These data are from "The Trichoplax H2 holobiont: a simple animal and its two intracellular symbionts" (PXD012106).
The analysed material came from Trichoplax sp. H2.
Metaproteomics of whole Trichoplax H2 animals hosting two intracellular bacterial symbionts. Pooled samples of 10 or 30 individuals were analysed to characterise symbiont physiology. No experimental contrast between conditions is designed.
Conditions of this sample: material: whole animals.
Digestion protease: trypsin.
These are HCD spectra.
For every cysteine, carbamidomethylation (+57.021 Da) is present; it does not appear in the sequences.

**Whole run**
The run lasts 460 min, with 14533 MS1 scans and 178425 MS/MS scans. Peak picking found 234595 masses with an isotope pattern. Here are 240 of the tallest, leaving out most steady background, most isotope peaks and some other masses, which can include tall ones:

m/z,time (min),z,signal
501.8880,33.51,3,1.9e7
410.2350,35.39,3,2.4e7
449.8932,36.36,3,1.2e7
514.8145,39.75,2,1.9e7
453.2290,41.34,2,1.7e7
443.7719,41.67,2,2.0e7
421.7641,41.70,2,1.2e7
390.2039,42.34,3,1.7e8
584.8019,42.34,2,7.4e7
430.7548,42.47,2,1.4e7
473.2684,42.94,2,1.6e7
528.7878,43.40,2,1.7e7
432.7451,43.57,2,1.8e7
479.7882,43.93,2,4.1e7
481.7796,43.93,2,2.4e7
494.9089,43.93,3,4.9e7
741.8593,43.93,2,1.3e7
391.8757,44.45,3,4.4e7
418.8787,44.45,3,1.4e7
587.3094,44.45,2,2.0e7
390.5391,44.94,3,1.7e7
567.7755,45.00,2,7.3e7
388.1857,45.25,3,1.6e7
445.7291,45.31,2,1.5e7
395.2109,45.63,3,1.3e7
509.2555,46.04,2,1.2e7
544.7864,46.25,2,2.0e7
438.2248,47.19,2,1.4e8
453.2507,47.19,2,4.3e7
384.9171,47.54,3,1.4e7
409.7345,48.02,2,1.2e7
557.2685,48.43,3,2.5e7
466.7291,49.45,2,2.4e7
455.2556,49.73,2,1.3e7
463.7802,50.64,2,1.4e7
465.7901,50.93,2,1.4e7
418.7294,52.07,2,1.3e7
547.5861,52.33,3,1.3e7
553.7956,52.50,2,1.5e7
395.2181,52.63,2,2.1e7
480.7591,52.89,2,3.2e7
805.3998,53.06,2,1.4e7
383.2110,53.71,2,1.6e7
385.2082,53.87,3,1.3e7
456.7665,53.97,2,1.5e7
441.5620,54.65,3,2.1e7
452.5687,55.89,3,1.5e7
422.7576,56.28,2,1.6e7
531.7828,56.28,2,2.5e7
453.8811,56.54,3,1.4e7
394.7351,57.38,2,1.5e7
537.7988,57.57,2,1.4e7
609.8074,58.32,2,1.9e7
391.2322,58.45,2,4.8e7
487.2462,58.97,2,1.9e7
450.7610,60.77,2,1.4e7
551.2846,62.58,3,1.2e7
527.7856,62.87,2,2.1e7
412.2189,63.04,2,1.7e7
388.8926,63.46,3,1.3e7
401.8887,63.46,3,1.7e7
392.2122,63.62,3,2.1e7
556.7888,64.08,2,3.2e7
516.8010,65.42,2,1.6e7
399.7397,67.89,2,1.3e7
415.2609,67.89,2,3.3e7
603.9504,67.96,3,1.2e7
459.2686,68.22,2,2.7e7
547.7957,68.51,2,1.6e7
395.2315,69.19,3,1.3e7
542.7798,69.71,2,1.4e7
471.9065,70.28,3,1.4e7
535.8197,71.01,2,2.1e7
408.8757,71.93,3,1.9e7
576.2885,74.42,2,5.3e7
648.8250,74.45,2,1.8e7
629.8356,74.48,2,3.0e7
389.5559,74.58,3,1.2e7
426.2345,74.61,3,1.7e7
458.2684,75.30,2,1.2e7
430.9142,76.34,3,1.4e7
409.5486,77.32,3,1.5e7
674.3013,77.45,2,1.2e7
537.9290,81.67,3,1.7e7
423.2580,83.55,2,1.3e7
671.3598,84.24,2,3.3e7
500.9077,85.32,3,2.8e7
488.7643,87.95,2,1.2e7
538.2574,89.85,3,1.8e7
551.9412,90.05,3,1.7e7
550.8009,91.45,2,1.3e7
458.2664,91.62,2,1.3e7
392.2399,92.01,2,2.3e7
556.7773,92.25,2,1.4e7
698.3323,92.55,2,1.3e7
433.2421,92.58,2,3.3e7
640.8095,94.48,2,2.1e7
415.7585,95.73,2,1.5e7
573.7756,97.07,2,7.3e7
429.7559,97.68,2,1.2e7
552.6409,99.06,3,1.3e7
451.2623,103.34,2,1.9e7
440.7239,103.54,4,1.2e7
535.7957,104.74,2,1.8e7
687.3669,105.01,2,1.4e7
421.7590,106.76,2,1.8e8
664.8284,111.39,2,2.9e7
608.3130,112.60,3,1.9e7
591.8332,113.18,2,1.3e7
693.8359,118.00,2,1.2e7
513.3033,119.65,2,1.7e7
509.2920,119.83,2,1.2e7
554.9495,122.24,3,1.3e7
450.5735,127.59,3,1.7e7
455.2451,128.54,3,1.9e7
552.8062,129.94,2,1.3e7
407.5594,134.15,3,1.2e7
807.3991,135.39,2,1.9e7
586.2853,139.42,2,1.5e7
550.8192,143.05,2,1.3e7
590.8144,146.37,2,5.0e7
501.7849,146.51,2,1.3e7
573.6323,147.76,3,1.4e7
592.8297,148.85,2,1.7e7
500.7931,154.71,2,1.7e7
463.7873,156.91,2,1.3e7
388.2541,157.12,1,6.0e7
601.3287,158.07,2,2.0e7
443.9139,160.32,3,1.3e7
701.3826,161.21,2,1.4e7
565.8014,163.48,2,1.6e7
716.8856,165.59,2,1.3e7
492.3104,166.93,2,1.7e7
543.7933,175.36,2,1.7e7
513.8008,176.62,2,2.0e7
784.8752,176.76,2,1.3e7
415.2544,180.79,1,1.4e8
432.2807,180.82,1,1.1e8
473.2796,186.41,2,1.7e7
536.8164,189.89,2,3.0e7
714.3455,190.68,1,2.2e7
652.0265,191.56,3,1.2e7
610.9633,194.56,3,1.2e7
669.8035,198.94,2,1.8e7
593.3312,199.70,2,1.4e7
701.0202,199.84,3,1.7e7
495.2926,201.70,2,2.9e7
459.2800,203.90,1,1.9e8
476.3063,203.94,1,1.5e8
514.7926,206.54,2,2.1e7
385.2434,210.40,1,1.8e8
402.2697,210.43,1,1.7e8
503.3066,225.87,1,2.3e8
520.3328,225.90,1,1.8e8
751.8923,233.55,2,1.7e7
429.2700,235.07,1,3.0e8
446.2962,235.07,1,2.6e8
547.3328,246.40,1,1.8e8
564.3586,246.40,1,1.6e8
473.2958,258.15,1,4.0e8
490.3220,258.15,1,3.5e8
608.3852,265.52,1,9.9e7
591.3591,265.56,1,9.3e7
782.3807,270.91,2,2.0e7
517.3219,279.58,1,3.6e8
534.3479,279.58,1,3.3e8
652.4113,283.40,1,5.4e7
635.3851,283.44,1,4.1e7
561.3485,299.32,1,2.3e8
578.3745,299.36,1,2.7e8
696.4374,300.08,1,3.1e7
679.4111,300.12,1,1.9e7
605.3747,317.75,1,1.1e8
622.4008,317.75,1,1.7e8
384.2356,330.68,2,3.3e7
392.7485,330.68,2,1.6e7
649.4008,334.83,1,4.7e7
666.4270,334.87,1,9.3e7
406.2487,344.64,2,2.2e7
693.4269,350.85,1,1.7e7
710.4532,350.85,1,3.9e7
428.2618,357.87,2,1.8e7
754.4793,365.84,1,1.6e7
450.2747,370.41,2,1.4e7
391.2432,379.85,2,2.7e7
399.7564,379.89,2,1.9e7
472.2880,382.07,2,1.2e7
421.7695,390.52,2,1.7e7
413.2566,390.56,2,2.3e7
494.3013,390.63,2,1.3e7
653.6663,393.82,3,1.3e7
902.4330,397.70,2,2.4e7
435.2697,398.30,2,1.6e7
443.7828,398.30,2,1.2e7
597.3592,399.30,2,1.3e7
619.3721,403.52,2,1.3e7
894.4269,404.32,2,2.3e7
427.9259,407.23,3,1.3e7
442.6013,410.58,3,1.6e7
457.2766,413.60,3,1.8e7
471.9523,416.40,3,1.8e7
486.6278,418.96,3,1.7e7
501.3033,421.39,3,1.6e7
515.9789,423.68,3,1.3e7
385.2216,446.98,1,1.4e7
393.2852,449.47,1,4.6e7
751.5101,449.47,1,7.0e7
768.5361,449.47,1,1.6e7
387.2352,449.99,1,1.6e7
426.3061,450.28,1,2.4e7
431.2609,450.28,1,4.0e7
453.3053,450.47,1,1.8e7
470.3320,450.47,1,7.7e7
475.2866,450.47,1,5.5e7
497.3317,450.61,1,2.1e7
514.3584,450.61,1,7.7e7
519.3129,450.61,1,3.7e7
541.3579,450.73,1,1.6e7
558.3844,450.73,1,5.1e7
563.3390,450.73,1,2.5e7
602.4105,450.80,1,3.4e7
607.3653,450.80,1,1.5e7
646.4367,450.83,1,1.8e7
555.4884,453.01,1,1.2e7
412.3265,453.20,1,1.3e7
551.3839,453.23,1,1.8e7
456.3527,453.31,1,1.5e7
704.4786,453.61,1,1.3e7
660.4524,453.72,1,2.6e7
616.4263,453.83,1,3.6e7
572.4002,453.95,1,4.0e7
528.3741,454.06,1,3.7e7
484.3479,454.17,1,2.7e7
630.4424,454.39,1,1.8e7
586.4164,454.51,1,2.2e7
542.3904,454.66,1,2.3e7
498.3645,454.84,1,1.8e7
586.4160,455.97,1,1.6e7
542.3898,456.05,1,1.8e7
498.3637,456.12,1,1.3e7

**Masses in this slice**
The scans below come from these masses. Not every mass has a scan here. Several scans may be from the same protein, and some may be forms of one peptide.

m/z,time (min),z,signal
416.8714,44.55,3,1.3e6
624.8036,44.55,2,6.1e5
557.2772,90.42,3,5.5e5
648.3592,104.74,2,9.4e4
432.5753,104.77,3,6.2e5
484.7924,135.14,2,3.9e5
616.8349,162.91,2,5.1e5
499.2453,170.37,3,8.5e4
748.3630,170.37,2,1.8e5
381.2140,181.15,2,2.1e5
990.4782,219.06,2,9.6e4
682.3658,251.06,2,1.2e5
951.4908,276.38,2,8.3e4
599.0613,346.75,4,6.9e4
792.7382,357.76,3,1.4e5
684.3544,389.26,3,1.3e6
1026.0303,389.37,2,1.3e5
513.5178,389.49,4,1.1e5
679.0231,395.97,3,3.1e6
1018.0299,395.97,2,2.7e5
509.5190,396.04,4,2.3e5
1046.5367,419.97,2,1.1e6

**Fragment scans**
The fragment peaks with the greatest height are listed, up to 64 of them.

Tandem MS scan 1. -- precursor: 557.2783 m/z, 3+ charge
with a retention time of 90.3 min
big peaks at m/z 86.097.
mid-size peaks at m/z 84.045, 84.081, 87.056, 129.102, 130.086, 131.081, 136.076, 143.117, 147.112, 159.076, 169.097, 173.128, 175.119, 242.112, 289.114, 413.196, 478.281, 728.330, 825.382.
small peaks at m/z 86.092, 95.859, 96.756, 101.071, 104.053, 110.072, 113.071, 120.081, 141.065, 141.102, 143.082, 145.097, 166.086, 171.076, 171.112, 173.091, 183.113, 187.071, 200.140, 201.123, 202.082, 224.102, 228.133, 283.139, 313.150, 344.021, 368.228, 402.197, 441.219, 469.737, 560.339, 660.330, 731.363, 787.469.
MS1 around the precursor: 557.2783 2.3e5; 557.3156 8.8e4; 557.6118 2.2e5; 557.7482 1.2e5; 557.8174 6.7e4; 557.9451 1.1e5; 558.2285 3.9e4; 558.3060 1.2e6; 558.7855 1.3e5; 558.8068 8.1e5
Likeliest peptide: ASTAISSNLPTADHER
Confidence: highly likely
Peak annotations: 84.045 -> imm. E-H2O, 86.097 -> imm. L/I, 87.056 -> imm. N, 110.072 -> imm. H, 131.081 -> a2, 141.065 -> b2-H2O, 145.097 -> TA-CO internal, 159.076 -> b2, 173.091 -> TA internal, 173.128 -> IS-CO internal, 175.119 -> y1, 183.113 -> IS-H2O internal, 187.071 -> AD internal, 200.140 -> NL-CO internal, 201.123 -> IS internal, 202.082 -> SN internal, 228.133 -> NL internal, 242.112 -> b3-H2O, 289.114 -> SSN internal, 313.150 -> b4-H2O, 402.197 -> ISSN internal, 413.196 -> y7++, 441.219 -> y3, 469.737 -> y8++, 728.330 -> y6, 825.382 -> y7

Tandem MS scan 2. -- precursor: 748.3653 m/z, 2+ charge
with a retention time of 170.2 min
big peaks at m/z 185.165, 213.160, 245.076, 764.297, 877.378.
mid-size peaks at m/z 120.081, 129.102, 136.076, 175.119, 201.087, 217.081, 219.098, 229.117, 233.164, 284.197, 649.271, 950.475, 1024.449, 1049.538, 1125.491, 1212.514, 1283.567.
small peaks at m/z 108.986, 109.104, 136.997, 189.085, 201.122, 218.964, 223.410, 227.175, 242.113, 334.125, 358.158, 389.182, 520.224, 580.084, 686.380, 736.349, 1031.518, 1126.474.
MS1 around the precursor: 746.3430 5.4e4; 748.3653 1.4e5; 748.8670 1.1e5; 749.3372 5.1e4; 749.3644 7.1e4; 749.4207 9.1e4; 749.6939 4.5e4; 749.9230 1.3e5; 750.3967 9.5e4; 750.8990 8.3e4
Likeliest peptide: VLASTFIDEGCQR
Confidence: almost certain
Peak annotations: 120.081 -> imm. F, 175.119 -> y1, 185.165 -> a2, 189.085 -> ST internal, 201.122 -> ID-CO internal, 213.160 -> b2, 217.081 -> DE-CO internal, 229.117 -> ID internal, 245.076 -> DE internal, 284.197 -> b3, 358.158 -> IDE internal, 520.224 -> y4, 649.271 -> y5, 764.297 -> y6, 877.378 -> y7, 1024.449 -> y8, 1125.491 -> y9, 1283.567 -> y11

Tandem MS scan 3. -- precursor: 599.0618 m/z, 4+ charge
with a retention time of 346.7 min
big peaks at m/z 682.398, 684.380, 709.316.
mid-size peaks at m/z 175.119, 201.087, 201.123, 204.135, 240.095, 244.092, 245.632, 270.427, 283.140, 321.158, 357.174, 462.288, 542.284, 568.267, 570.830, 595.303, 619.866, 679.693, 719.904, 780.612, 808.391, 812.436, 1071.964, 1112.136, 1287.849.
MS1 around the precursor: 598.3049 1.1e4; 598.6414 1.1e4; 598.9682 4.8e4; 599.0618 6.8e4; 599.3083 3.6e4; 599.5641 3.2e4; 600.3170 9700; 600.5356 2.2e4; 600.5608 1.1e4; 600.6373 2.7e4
Likeliest peptide: QDLPNAMNAAEVTDKLGLHSLR
Confidence: highly likely
Peak annotations: 175.119 -> y1, 201.087 -> AE internal, 201.123 -> VT internal, 244.092 -> b2, 283.140 -> PNA internal, 357.174 -> b3, 462.288 -> y8++, 568.267 -> b5, 619.866 -> y11++, 679.693 -> y19+++, 682.398 -> y6, 684.380 -> y12++, 719.904 -> y13++, 812.436 -> y15++

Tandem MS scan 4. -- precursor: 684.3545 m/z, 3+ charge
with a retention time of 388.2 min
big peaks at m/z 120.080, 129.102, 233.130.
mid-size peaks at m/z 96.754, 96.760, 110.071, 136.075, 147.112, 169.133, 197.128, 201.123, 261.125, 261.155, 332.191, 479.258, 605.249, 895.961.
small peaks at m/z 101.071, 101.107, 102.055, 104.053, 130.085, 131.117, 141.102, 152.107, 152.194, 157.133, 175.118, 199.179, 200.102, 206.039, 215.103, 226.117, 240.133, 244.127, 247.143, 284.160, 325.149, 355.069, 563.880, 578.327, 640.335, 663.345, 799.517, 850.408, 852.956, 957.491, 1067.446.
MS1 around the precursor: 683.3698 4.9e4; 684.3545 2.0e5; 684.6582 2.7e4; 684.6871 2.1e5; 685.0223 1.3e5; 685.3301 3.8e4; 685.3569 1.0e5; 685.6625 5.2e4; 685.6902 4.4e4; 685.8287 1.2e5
Likeliest peptide: M[Oxidation]LSEDELRDAALLVFANK
Confidence: highly likely
Peak annotations: 101.107 -> imm. K, 102.055 -> imm. E, 104.053 -> imm. M, 120.080 -> imm. F, 129.102 -> y1-H2O, 130.085 -> y1-NH3, 147.112 -> y1, 197.128 -> b2-CH4SO, 201.123 -> LS internal, 233.130 -> a2, 240.133 -> y4++, 244.127 -> y2-NH3, 247.143 -> VF internal, 261.125 -> b2, 261.155 -> y2, 284.160 -> b3-CH4SO, 332.191 -> y3, 479.258 -> y4, 578.327 -> y5

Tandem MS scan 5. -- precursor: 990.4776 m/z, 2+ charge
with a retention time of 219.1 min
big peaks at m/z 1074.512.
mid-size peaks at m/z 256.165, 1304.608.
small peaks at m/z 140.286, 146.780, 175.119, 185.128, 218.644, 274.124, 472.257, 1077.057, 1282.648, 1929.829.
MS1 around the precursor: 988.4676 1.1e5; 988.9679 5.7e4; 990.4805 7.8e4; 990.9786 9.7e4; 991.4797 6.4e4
Likeliest peptide: IAAFCLTEPSAGSDANSIR
Confidence: highly likely
Peak annotations: 175.119 -> y1, 185.128 -> b2, 256.165 -> b3, 1074.512 -> y11, 1304.608 -> y13

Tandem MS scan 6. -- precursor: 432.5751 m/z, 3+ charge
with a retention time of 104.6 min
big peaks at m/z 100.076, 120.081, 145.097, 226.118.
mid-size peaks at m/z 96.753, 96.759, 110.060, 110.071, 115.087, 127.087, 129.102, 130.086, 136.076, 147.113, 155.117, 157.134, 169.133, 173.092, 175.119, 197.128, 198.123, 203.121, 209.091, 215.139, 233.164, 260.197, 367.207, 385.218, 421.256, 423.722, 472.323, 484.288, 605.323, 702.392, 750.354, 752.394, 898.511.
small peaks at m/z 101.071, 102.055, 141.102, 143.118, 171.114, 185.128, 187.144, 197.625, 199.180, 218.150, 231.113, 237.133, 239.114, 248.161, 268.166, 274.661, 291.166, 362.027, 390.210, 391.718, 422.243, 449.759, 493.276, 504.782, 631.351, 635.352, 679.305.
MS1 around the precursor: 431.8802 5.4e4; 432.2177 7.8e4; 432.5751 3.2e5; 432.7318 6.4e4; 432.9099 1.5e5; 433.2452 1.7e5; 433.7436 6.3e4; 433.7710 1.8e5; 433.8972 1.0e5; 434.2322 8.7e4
Likeliest peptide: ATPQPVAFVHTK
Confidence: almost certain
Peak annotations: 101.071 -> imm. Q, 110.071 -> imm. H, 120.081 -> imm. F, 129.102 -> y1-H2O, 130.086 -> y1-NH3, 145.097 -> a2, 147.113 -> y1, 173.092 -> b2, 248.161 -> y2, 268.166 -> PVA internal, 367.207 -> y3-H2O, 385.218 -> y3, 449.759 -> y8++, 484.288 -> y4, 493.276 -> PQPVA internal, 504.782 -> y9-H2O++, 631.351 -> y5, 702.392 -> y6, 898.511 -> y8

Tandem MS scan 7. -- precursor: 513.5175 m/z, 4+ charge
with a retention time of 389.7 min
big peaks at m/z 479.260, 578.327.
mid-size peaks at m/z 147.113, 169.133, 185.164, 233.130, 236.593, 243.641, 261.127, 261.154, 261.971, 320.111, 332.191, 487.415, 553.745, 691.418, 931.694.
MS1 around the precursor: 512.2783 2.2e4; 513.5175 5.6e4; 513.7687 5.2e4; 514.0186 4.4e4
Same neutral mass as scan 4, in a different charge state. The peaks in common include that scan's b2, y1, y2, y3, y4 and y5.
Likeliest peptide: M[Oxidation]LSEDELRDAALLVFANK
Confidence: highly likely
Peak annotations: 147.113 -> y1, 233.130 -> a2, 261.127 -> b2, 261.154 -> y2, 332.191 -> y3, 479.260 -> y4, 578.327 -> y5, 691.418 -> y6

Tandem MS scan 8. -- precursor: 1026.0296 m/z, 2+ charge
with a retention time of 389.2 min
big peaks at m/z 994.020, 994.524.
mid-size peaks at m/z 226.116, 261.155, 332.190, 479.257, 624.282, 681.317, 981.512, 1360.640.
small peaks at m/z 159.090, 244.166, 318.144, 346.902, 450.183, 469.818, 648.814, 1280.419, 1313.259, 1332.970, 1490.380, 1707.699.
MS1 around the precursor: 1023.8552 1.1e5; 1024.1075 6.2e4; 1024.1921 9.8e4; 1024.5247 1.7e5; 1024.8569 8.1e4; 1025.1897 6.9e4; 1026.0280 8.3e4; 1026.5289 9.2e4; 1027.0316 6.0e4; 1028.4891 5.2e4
The same neutral mass as scan 4, in a different charge state. Recurring here: that scan's y2, y3 and y4.
Likeliest peptide: M[Oxidation]LSEDELRDAALLVFANK
Confidence: highly likely
Peak annotations: 261.155 -> y2, 332.190 -> y3, 479.257 -> y4, 624.282 -> b11++, 994.020 -> prec-CH4SO++, 994.524 -> prec-CH4SO++ 13C, 1360.640 -> b12

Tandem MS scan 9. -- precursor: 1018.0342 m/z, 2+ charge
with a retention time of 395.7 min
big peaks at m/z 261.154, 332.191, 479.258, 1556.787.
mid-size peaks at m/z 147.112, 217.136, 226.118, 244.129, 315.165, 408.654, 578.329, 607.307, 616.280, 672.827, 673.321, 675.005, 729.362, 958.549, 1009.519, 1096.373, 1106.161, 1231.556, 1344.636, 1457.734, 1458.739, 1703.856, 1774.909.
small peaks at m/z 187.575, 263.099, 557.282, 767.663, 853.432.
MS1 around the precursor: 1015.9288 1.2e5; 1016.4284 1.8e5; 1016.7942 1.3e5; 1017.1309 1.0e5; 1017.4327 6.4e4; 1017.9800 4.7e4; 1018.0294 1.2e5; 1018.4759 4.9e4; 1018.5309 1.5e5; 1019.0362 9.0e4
Compared with scan 7, the neutral mass is about 15.99 Da lighter. The peaks in common include scan 7's y1, y2, y3, y4 and y5.
Likeliest peptide: MLSEDELRDAALLVFANK
Confidence: highly likely
Peak annotations: 147.112 -> y1, 217.136 -> a2, 244.129 -> y2-NH3, 261.154 -> y2, 315.165 -> y3-NH3, 332.191 -> y3, 479.258 -> y4, 578.329 -> y5, 616.280 -> b11++, 672.827 -> b12++, 729.362 -> b13++, 1009.519 -> prec-NH3++, 1231.556 -> b11, 1344.636 -> b12, 1457.734 -> b13, 1458.739 -> b13 13C, 1556.787 -> b14, 1703.856 -> b15

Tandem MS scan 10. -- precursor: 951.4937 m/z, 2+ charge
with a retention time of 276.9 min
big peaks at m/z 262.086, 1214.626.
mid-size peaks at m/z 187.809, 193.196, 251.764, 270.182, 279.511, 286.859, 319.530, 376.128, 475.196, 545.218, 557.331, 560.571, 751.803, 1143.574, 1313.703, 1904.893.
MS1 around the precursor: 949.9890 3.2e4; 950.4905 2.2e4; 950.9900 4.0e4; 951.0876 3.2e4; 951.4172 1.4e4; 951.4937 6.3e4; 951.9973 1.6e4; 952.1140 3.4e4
Likeliest peptide: TCNVLVALEEQSPEIAK at M+1
Confidence: highly likely
Peak annotations: 262.086 -> b2, 376.128 -> b3, 475.196 -> b4, 557.331 -> y5, 1143.574 -> y10, 1214.626 -> y11, 1313.703 -> y12

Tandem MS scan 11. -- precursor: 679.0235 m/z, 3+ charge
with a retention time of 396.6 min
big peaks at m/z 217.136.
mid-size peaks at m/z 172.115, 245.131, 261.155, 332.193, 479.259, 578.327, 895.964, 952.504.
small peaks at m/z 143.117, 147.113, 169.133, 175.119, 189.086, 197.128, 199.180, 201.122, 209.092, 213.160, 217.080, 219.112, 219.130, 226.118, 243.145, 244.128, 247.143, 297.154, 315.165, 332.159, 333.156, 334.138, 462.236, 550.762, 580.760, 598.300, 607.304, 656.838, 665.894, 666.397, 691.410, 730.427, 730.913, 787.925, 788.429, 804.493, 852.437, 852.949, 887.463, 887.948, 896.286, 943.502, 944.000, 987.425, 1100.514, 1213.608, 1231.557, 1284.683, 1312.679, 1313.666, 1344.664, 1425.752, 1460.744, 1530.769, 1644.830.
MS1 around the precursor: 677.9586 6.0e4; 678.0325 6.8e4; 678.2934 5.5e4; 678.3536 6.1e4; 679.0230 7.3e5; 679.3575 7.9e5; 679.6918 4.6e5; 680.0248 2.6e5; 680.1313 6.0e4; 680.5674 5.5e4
The same neutral mass as scan 9, in a different charge state. Recurring here: that scan's b11, y1, y2, y3, y4 and y5.
Likeliest peptide: MLSEDELRDAALLVFANK
Confidence: almost certain
Peak annotations: 147.113 -> y1, 189.086 -> SE-CO internal, 201.122 -> LS internal, 213.160 -> LV internal, 217.080 -> SE internal, 217.136 -> a2, 219.112 -> FA internal, 243.145 -> y2-H2O, 244.128 -> y2-NH3, 245.131 -> b2, 247.143 -> VF internal, 261.155 -> y2, 315.165 -> y3-NH3, 332.159 -> b3, 332.193 -> y3, 333.156 -> FAN internal, 462.236 -> y4-NH3, 479.259 -> y4, 578.327 -> y5, 580.760 -> b10++, 665.894 -> y12++, 666.397 -> y12++ 13C, 691.410 -> y6, 787.925 -> y14++, 788.429 -> y14++ 13C, 804.493 -> y7, 852.437 -> b15++, 887.463 -> y16-NH3++, 887.948 -> b16++, 895.964 -> y16++, 943.502 -> y17-H2O++, 944.000 -> y17-NH3++, 952.504 -> y17++, 1231.557 -> b11

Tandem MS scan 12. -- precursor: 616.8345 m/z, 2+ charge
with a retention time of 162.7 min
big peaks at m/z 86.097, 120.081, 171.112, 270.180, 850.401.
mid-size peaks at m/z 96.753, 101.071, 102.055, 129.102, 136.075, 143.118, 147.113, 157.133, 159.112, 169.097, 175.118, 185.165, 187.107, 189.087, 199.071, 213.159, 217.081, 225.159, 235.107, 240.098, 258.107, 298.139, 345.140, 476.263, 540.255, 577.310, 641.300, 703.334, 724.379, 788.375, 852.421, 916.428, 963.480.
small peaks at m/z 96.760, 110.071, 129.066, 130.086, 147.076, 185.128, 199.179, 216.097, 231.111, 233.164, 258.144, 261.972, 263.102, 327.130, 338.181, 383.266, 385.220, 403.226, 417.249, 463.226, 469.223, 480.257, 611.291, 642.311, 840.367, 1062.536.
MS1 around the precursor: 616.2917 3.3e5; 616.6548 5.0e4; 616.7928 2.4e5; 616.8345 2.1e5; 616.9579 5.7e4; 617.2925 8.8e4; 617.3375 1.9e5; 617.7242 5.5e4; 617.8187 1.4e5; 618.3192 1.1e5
Likeliest peptide: GIVLFGNEQQK
Confidence: almost certain
Peak annotations: 86.097 -> imm. L/I, 101.071 -> imm. Q, 102.055 -> imm. E, 120.081 -> imm. F, 129.102 -> y1-H2O, 130.086 -> y1-NH3, 143.118 -> a2, 147.113 -> y1, 171.112 -> b2, 185.165 -> IV-CO internal, 213.159 -> IV internal, 240.098 -> EQ-H2O internal, 258.107 -> EQ internal, 258.144 -> y2-NH3, 270.180 -> b3, 383.266 -> b4, 385.220 -> y3-H2O, 403.226 -> y3, 417.249 -> VLFG internal, 703.334 -> y6, 850.401 -> y7, 963.480 -> y8
Apparently also in the isolation window: VSEQFTAM[Oxidation]FR, charge 2, m/z 616.29; its peaks: 175.118 -> y1, 187.107 -> b2, 469.223 -> y3, 540.255 -> y4, 788.375 -> y6, 916.428 -> y7

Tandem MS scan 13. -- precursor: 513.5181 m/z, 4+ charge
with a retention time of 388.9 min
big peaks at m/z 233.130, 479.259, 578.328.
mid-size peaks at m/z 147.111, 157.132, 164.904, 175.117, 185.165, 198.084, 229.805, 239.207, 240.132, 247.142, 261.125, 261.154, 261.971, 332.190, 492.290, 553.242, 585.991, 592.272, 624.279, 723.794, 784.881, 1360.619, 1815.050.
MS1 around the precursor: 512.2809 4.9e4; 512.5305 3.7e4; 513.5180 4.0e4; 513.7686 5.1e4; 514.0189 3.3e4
Same neutral mass as scan 8, in a different charge state and at about the same time. Shared peaks include that scan's b11++, b12, y2, y3 and y4.
Likeliest peptide: M[Oxidation]LSEDELRDAALLVFANK
Confidence: almost certain
Peak annotations: 147.111 -> y1, 233.130 -> a2, 240.132 -> y4++, 247.142 -> VF internal, 261.125 -> b2, 261.154 -> y2, 332.190 -> y3, 479.259 -> y4, 553.242 -> b9++, 578.328 -> y5, 624.279 -> b11++, 1360.619 -> b12

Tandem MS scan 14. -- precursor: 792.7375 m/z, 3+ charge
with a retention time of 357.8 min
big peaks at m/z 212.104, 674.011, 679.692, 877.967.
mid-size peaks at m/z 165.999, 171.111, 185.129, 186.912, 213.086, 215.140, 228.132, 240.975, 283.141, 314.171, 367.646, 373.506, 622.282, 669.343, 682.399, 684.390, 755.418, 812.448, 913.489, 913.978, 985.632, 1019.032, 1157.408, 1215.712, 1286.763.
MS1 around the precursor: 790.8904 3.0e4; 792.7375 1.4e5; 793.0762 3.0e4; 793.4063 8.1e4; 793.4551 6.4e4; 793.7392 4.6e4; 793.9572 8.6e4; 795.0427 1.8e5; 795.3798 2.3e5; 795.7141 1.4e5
Against scan 3, this peptide measures about 17.03 Da lighter. The peaks in common include scan 3's y6, y12++, y15++ and y19+++.
Likeliest peptide: [Gln->pyro-Glu]-QDLPNAMNAAEVTDKLGLHSLR
Confidence: highly likely
Peak annotations: 283.141 -> PNA internal, 622.282 -> b6, 679.692 -> y19+++, 682.399 -> y6, 684.390 -> y12++, 755.418 -> y14++, 812.448 -> y15++, 877.967 -> y16++, 913.489 -> y17++, 1019.032 -> y19++

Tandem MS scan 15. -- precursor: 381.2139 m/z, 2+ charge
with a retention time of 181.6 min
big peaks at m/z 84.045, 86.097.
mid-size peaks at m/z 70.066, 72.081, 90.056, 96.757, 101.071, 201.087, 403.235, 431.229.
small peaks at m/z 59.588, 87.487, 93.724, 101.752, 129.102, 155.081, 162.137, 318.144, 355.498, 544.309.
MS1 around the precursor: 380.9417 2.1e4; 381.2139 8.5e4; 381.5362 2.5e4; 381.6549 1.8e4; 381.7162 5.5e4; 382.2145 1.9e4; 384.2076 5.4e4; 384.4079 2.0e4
Likeliest peptide: LPGYLQA
Confidence: highly likely
Peak annotations: 70.066 -> imm. P, 84.045 -> imm. Q-NH3, 86.097 -> imm. L/I, 90.056 -> y1, 101.071 -> imm. Q, 155.081 -> PG internal, 201.087 -> y2-NH3, 318.144 -> PGY internal, 403.235 -> a4, 431.229 -> b4, 544.309 -> b5

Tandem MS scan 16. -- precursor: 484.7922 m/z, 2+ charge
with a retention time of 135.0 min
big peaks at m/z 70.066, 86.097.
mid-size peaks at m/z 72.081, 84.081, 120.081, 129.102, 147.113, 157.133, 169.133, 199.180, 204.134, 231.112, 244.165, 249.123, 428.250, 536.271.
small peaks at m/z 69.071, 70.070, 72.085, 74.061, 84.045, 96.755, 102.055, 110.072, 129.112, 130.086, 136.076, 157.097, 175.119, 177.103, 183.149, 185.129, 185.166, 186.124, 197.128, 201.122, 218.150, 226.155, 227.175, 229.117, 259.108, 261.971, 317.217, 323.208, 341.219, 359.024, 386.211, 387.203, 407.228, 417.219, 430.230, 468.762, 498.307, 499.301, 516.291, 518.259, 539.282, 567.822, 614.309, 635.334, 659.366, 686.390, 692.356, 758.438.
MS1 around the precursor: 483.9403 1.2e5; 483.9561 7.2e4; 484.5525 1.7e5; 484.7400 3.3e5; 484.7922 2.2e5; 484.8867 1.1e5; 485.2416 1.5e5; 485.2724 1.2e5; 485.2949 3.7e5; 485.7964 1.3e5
Likeliest peptide: IPVENVIGK
Confidence: almost certain
Peak annotations: 70.066 -> imm. P, 72.081 -> imm. V, 84.045 -> imm. E-H2O, 84.081 -> imm. K-NH3, 86.097 -> imm. L/I, 102.055 -> imm. E, 129.102 -> y1-H2O, 130.086 -> y1-NH3, 147.113 -> y1, 169.133 -> PV-CO internal, 183.149 -> a2, 186.124 -> y2-H2O, 197.128 -> PV internal, 201.122 -> VE-CO internal, 204.134 -> y2, 229.117 -> VE internal, 317.217 -> y3, 428.250 -> y8++, 536.271 -> b5-NH3, 539.282 -> PVENV internal, 635.334 -> b6-NH3, 659.366 -> y6, 758.438 -> y7
Apparently also in the isolation window: AIVGIVAGGGR, charge 2, m/z 485.29; its peaks: 175.119 -> y1, 185.129 -> b2, 341.219 -> b4, 417.219 -> y5, 516.291 -> y6, 686.390 -> y8

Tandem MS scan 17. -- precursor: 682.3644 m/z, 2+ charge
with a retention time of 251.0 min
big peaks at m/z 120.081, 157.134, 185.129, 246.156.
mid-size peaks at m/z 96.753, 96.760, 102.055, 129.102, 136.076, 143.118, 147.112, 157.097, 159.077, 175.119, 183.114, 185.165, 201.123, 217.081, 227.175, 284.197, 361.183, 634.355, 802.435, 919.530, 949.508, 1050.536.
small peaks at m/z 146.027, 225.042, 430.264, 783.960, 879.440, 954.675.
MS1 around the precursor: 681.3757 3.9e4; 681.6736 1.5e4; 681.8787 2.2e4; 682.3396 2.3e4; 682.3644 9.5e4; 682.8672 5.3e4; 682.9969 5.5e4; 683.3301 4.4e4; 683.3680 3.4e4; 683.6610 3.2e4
Likeliest peptide: ALETFSQLIDAR
Confidence: almost certain
Peak annotations: 102.055 -> imm. E, 120.081 -> imm. F, 157.134 -> a2, 175.119 -> y1, 185.129 -> b2, 227.175 -> LI internal, 246.156 -> y2, 361.183 -> y3, 802.435 -> y7, 949.508 -> y8

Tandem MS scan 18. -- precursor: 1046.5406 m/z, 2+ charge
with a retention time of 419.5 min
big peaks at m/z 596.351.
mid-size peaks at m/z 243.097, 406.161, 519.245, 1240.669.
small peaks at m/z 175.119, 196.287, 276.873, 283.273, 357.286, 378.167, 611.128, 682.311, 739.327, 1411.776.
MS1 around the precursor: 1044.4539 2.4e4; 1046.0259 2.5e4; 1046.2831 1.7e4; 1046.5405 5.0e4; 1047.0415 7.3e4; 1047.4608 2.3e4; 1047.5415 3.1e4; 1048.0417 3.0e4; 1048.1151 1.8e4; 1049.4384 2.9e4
Likeliest peptide: [Acetyl]-AEYLYGLPFSVVDPPNLR
Confidence: highly likely
Peak annotations: 175.119 -> y1, 243.097 -> b2, 378.167 -> a3, 406.161 -> b3, 519.245 -> b4, 596.351 -> y5, 682.311 -> b5, 739.327 -> b6, 1240.669 -> y11

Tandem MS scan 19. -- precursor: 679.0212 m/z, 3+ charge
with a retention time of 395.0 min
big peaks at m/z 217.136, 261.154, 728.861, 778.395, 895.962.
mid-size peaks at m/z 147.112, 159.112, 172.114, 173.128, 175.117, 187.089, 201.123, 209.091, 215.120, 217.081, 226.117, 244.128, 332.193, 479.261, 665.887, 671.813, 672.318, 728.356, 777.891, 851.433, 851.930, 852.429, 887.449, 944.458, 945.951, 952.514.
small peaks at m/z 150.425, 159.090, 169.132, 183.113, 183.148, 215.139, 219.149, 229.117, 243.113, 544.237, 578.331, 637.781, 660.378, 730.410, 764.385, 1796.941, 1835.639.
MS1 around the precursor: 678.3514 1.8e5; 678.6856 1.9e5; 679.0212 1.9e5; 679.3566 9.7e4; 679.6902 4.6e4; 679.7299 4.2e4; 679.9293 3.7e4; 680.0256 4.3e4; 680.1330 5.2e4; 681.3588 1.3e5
The same precursor as scan 11, but 2 min earlier. Recurring here: scan 11's y1, y2, y3, y4, y5, y12++, y16++ and y17++.
Likeliest peptide: MLSEDELRDAALLVFANK
Confidence: almost certain
Peak annotations: 147.112 -> y1, 173.128 -> LS-CO internal, 183.113 -> LS-H2O internal, 201.123 -> LS internal, 217.081 -> SE internal, 217.136 -> a2, 244.128 -> y2-NH3, 261.154 -> y2, 332.193 -> y3, 479.261 -> y4, 578.331 -> y5, 665.887 -> y12++, 730.410 -> y13++, 852.429 -> b15++, 887.449 -> y16-NH3++, 895.962 -> y16++, 952.514 -> y17++

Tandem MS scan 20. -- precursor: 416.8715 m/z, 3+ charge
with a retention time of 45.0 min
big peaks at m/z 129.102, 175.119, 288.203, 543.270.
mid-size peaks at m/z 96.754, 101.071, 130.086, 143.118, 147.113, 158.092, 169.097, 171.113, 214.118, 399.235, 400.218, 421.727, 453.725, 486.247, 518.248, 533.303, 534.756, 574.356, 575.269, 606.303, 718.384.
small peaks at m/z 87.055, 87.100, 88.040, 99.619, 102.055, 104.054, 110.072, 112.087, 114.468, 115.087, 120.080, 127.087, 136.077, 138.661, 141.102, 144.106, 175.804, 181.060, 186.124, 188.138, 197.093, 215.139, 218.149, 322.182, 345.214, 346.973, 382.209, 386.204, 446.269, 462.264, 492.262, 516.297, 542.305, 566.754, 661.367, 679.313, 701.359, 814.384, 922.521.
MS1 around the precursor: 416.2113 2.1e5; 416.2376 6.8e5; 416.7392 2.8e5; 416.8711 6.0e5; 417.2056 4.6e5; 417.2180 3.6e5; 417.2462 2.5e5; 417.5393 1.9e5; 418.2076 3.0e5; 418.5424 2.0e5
Likeliest peptide: VNEARDELM[Oxidation]R
Confidence: almost certain
Peak annotations: 87.055 -> imm. N, 88.040 -> imm. D, 102.055 -> imm. E, 104.054 -> imm. M, 112.087 -> imm. R-NH3, 158.092 -> y1-NH3, 175.119 -> y1, 186.124 -> a2, 197.093 -> b2-NH3, 214.118 -> b2, 421.727 -> y7-CH4SO++, 453.725 -> y7++, 486.247 -> y8-CH4SO++, 518.248 -> y8++, 543.270 -> y9-CH4SO++, 566.754 -> y9-NH3++, 575.269 -> y9++, 679.313 -> y5
Apparently also in the isolation window: IGQSGTIR, charge 2, m/z 416.24; its peaks: 171.113 -> b2, 288.203 -> y2, 386.204 -> b4, 446.269 -> y4, 533.303 -> y5, 661.367 -> y6, 718.384 -> y7

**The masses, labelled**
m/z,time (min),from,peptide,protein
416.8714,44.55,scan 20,VNEARDELM[Oxidation]R,ADP-ribosylation factor (B3RQZ1)
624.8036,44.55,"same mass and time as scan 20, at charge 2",VNEARDELM[Oxidation]R,ADP-ribosylation factor (B3RQZ1)
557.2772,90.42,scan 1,ASTAISSNLPTADHER,"Very long-chain specific acyl-CoA dehydrogenase, mitochondrial (B3S9V6)"
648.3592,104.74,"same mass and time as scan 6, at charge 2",ATPQPVAFVHTK,Beta-hexosaminidase (B3S8Y0)
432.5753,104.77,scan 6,ATPQPVAFVHTK,Beta-hexosaminidase (B3S8Y0)
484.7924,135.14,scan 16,IPVENVIGK,"Very long-chain specific acyl-CoA dehydrogenase, mitochondrial (B3S9V6)"
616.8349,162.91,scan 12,GIVLFGNEQQK,"Very long-chain specific acyl-CoA dehydrogenase, mitochondrial (B3S9V6)"
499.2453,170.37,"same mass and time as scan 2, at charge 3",VLASTFIDEGCQR,"Very long-chain specific acyl-CoA dehydrogenase, mitochondrial (B3S9V6)"
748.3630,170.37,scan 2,VLASTFIDEGCQR,"Very long-chain specific acyl-CoA dehydrogenase, mitochondrial (B3S9V6)"
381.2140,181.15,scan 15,LPGYLQA,Oligosaccharyltransferase complex subunit (B3S635)
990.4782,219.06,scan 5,IAAFCLTEPSAGSDANSIR,"Very long-chain specific acyl-CoA dehydrogenase, mitochondrial (B3S9V6)"
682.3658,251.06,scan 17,ALETFSQLIDAR,Beta-hexosaminidase (B3S8Y0)
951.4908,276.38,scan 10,TCNVLVALEEQSPEIAK at M+1,S-adenosylmethionine synthase (B3S5D6)
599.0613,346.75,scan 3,QDLPNAMNAAEVTDKLGLHSLR,ADP-ribosylation factor (B3RQZ1)
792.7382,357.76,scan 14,[Gln->pyro-Glu]-QDLPNAMNAAEVTDKLGLHSLR,ADP-ribosylation factor (B3RQZ1)
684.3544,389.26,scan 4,M[Oxidation]LSEDELRDAALLVFANK,ADP-ribosylation factor (B3RQZ1)
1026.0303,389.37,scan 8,M[Oxidation]LSEDELRDAALLVFANK,ADP-ribosylation factor (B3RQZ1)
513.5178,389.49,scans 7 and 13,M[Oxidation]LSEDELRDAALLVFANK,ADP-ribosylation factor (B3RQZ1)
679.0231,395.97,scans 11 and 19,MLSEDELRDAALLVFANK,ADP-ribosylation factor (B3RQZ1)
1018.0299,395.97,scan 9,MLSEDELRDAALLVFANK,ADP-ribosylation factor (B3RQZ1)
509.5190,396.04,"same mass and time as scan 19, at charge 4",MLSEDELRDAALLVFANK,ADP-ribosylation factor (B3RQZ1)
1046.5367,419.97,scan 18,[Acetyl]-AEYLYGLPFSVVDPPNLR,Oligosaccharyltransferase complex subunit (B3S635)

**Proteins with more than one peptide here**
- Scans 1, 2, 5, 12 and 16: 5 peptides of Very long-chain specific acyl-CoA dehydrogenase, mitochondrial (TRIADDRAFT_31810, B3S9V6, Trichoplax adhaerens). These scans cover residues 138-148, 161-179, 267-275 and 535-563 of its 604 residues.
- Scans 3, 4, 7, 8, 9, 11, 13, 14, 19 and 20: 3 peptides of ADP-ribosylation factor (TRIADDRAFT_63238, B3RQZ1, Trichoplax adhaerens). These scans cover residues 100-149 of its 181 residues.
- Scans 6 and 17: 2 peptides of Beta-hexosaminidase (TRIADDRAFT_36582, B3S8Y0, Trichoplax adhaerens). These scans cover residues 96-107 and 115-126 of its 513 residues.
- Scans 15 and 18: 2 peptides of Oligosaccharyltransferase complex subunit (TRIADDRAFT_36421, B3S635, Trichoplax adhaerens). These scans cover residues 2-19 and 144-150 of its 150 residues.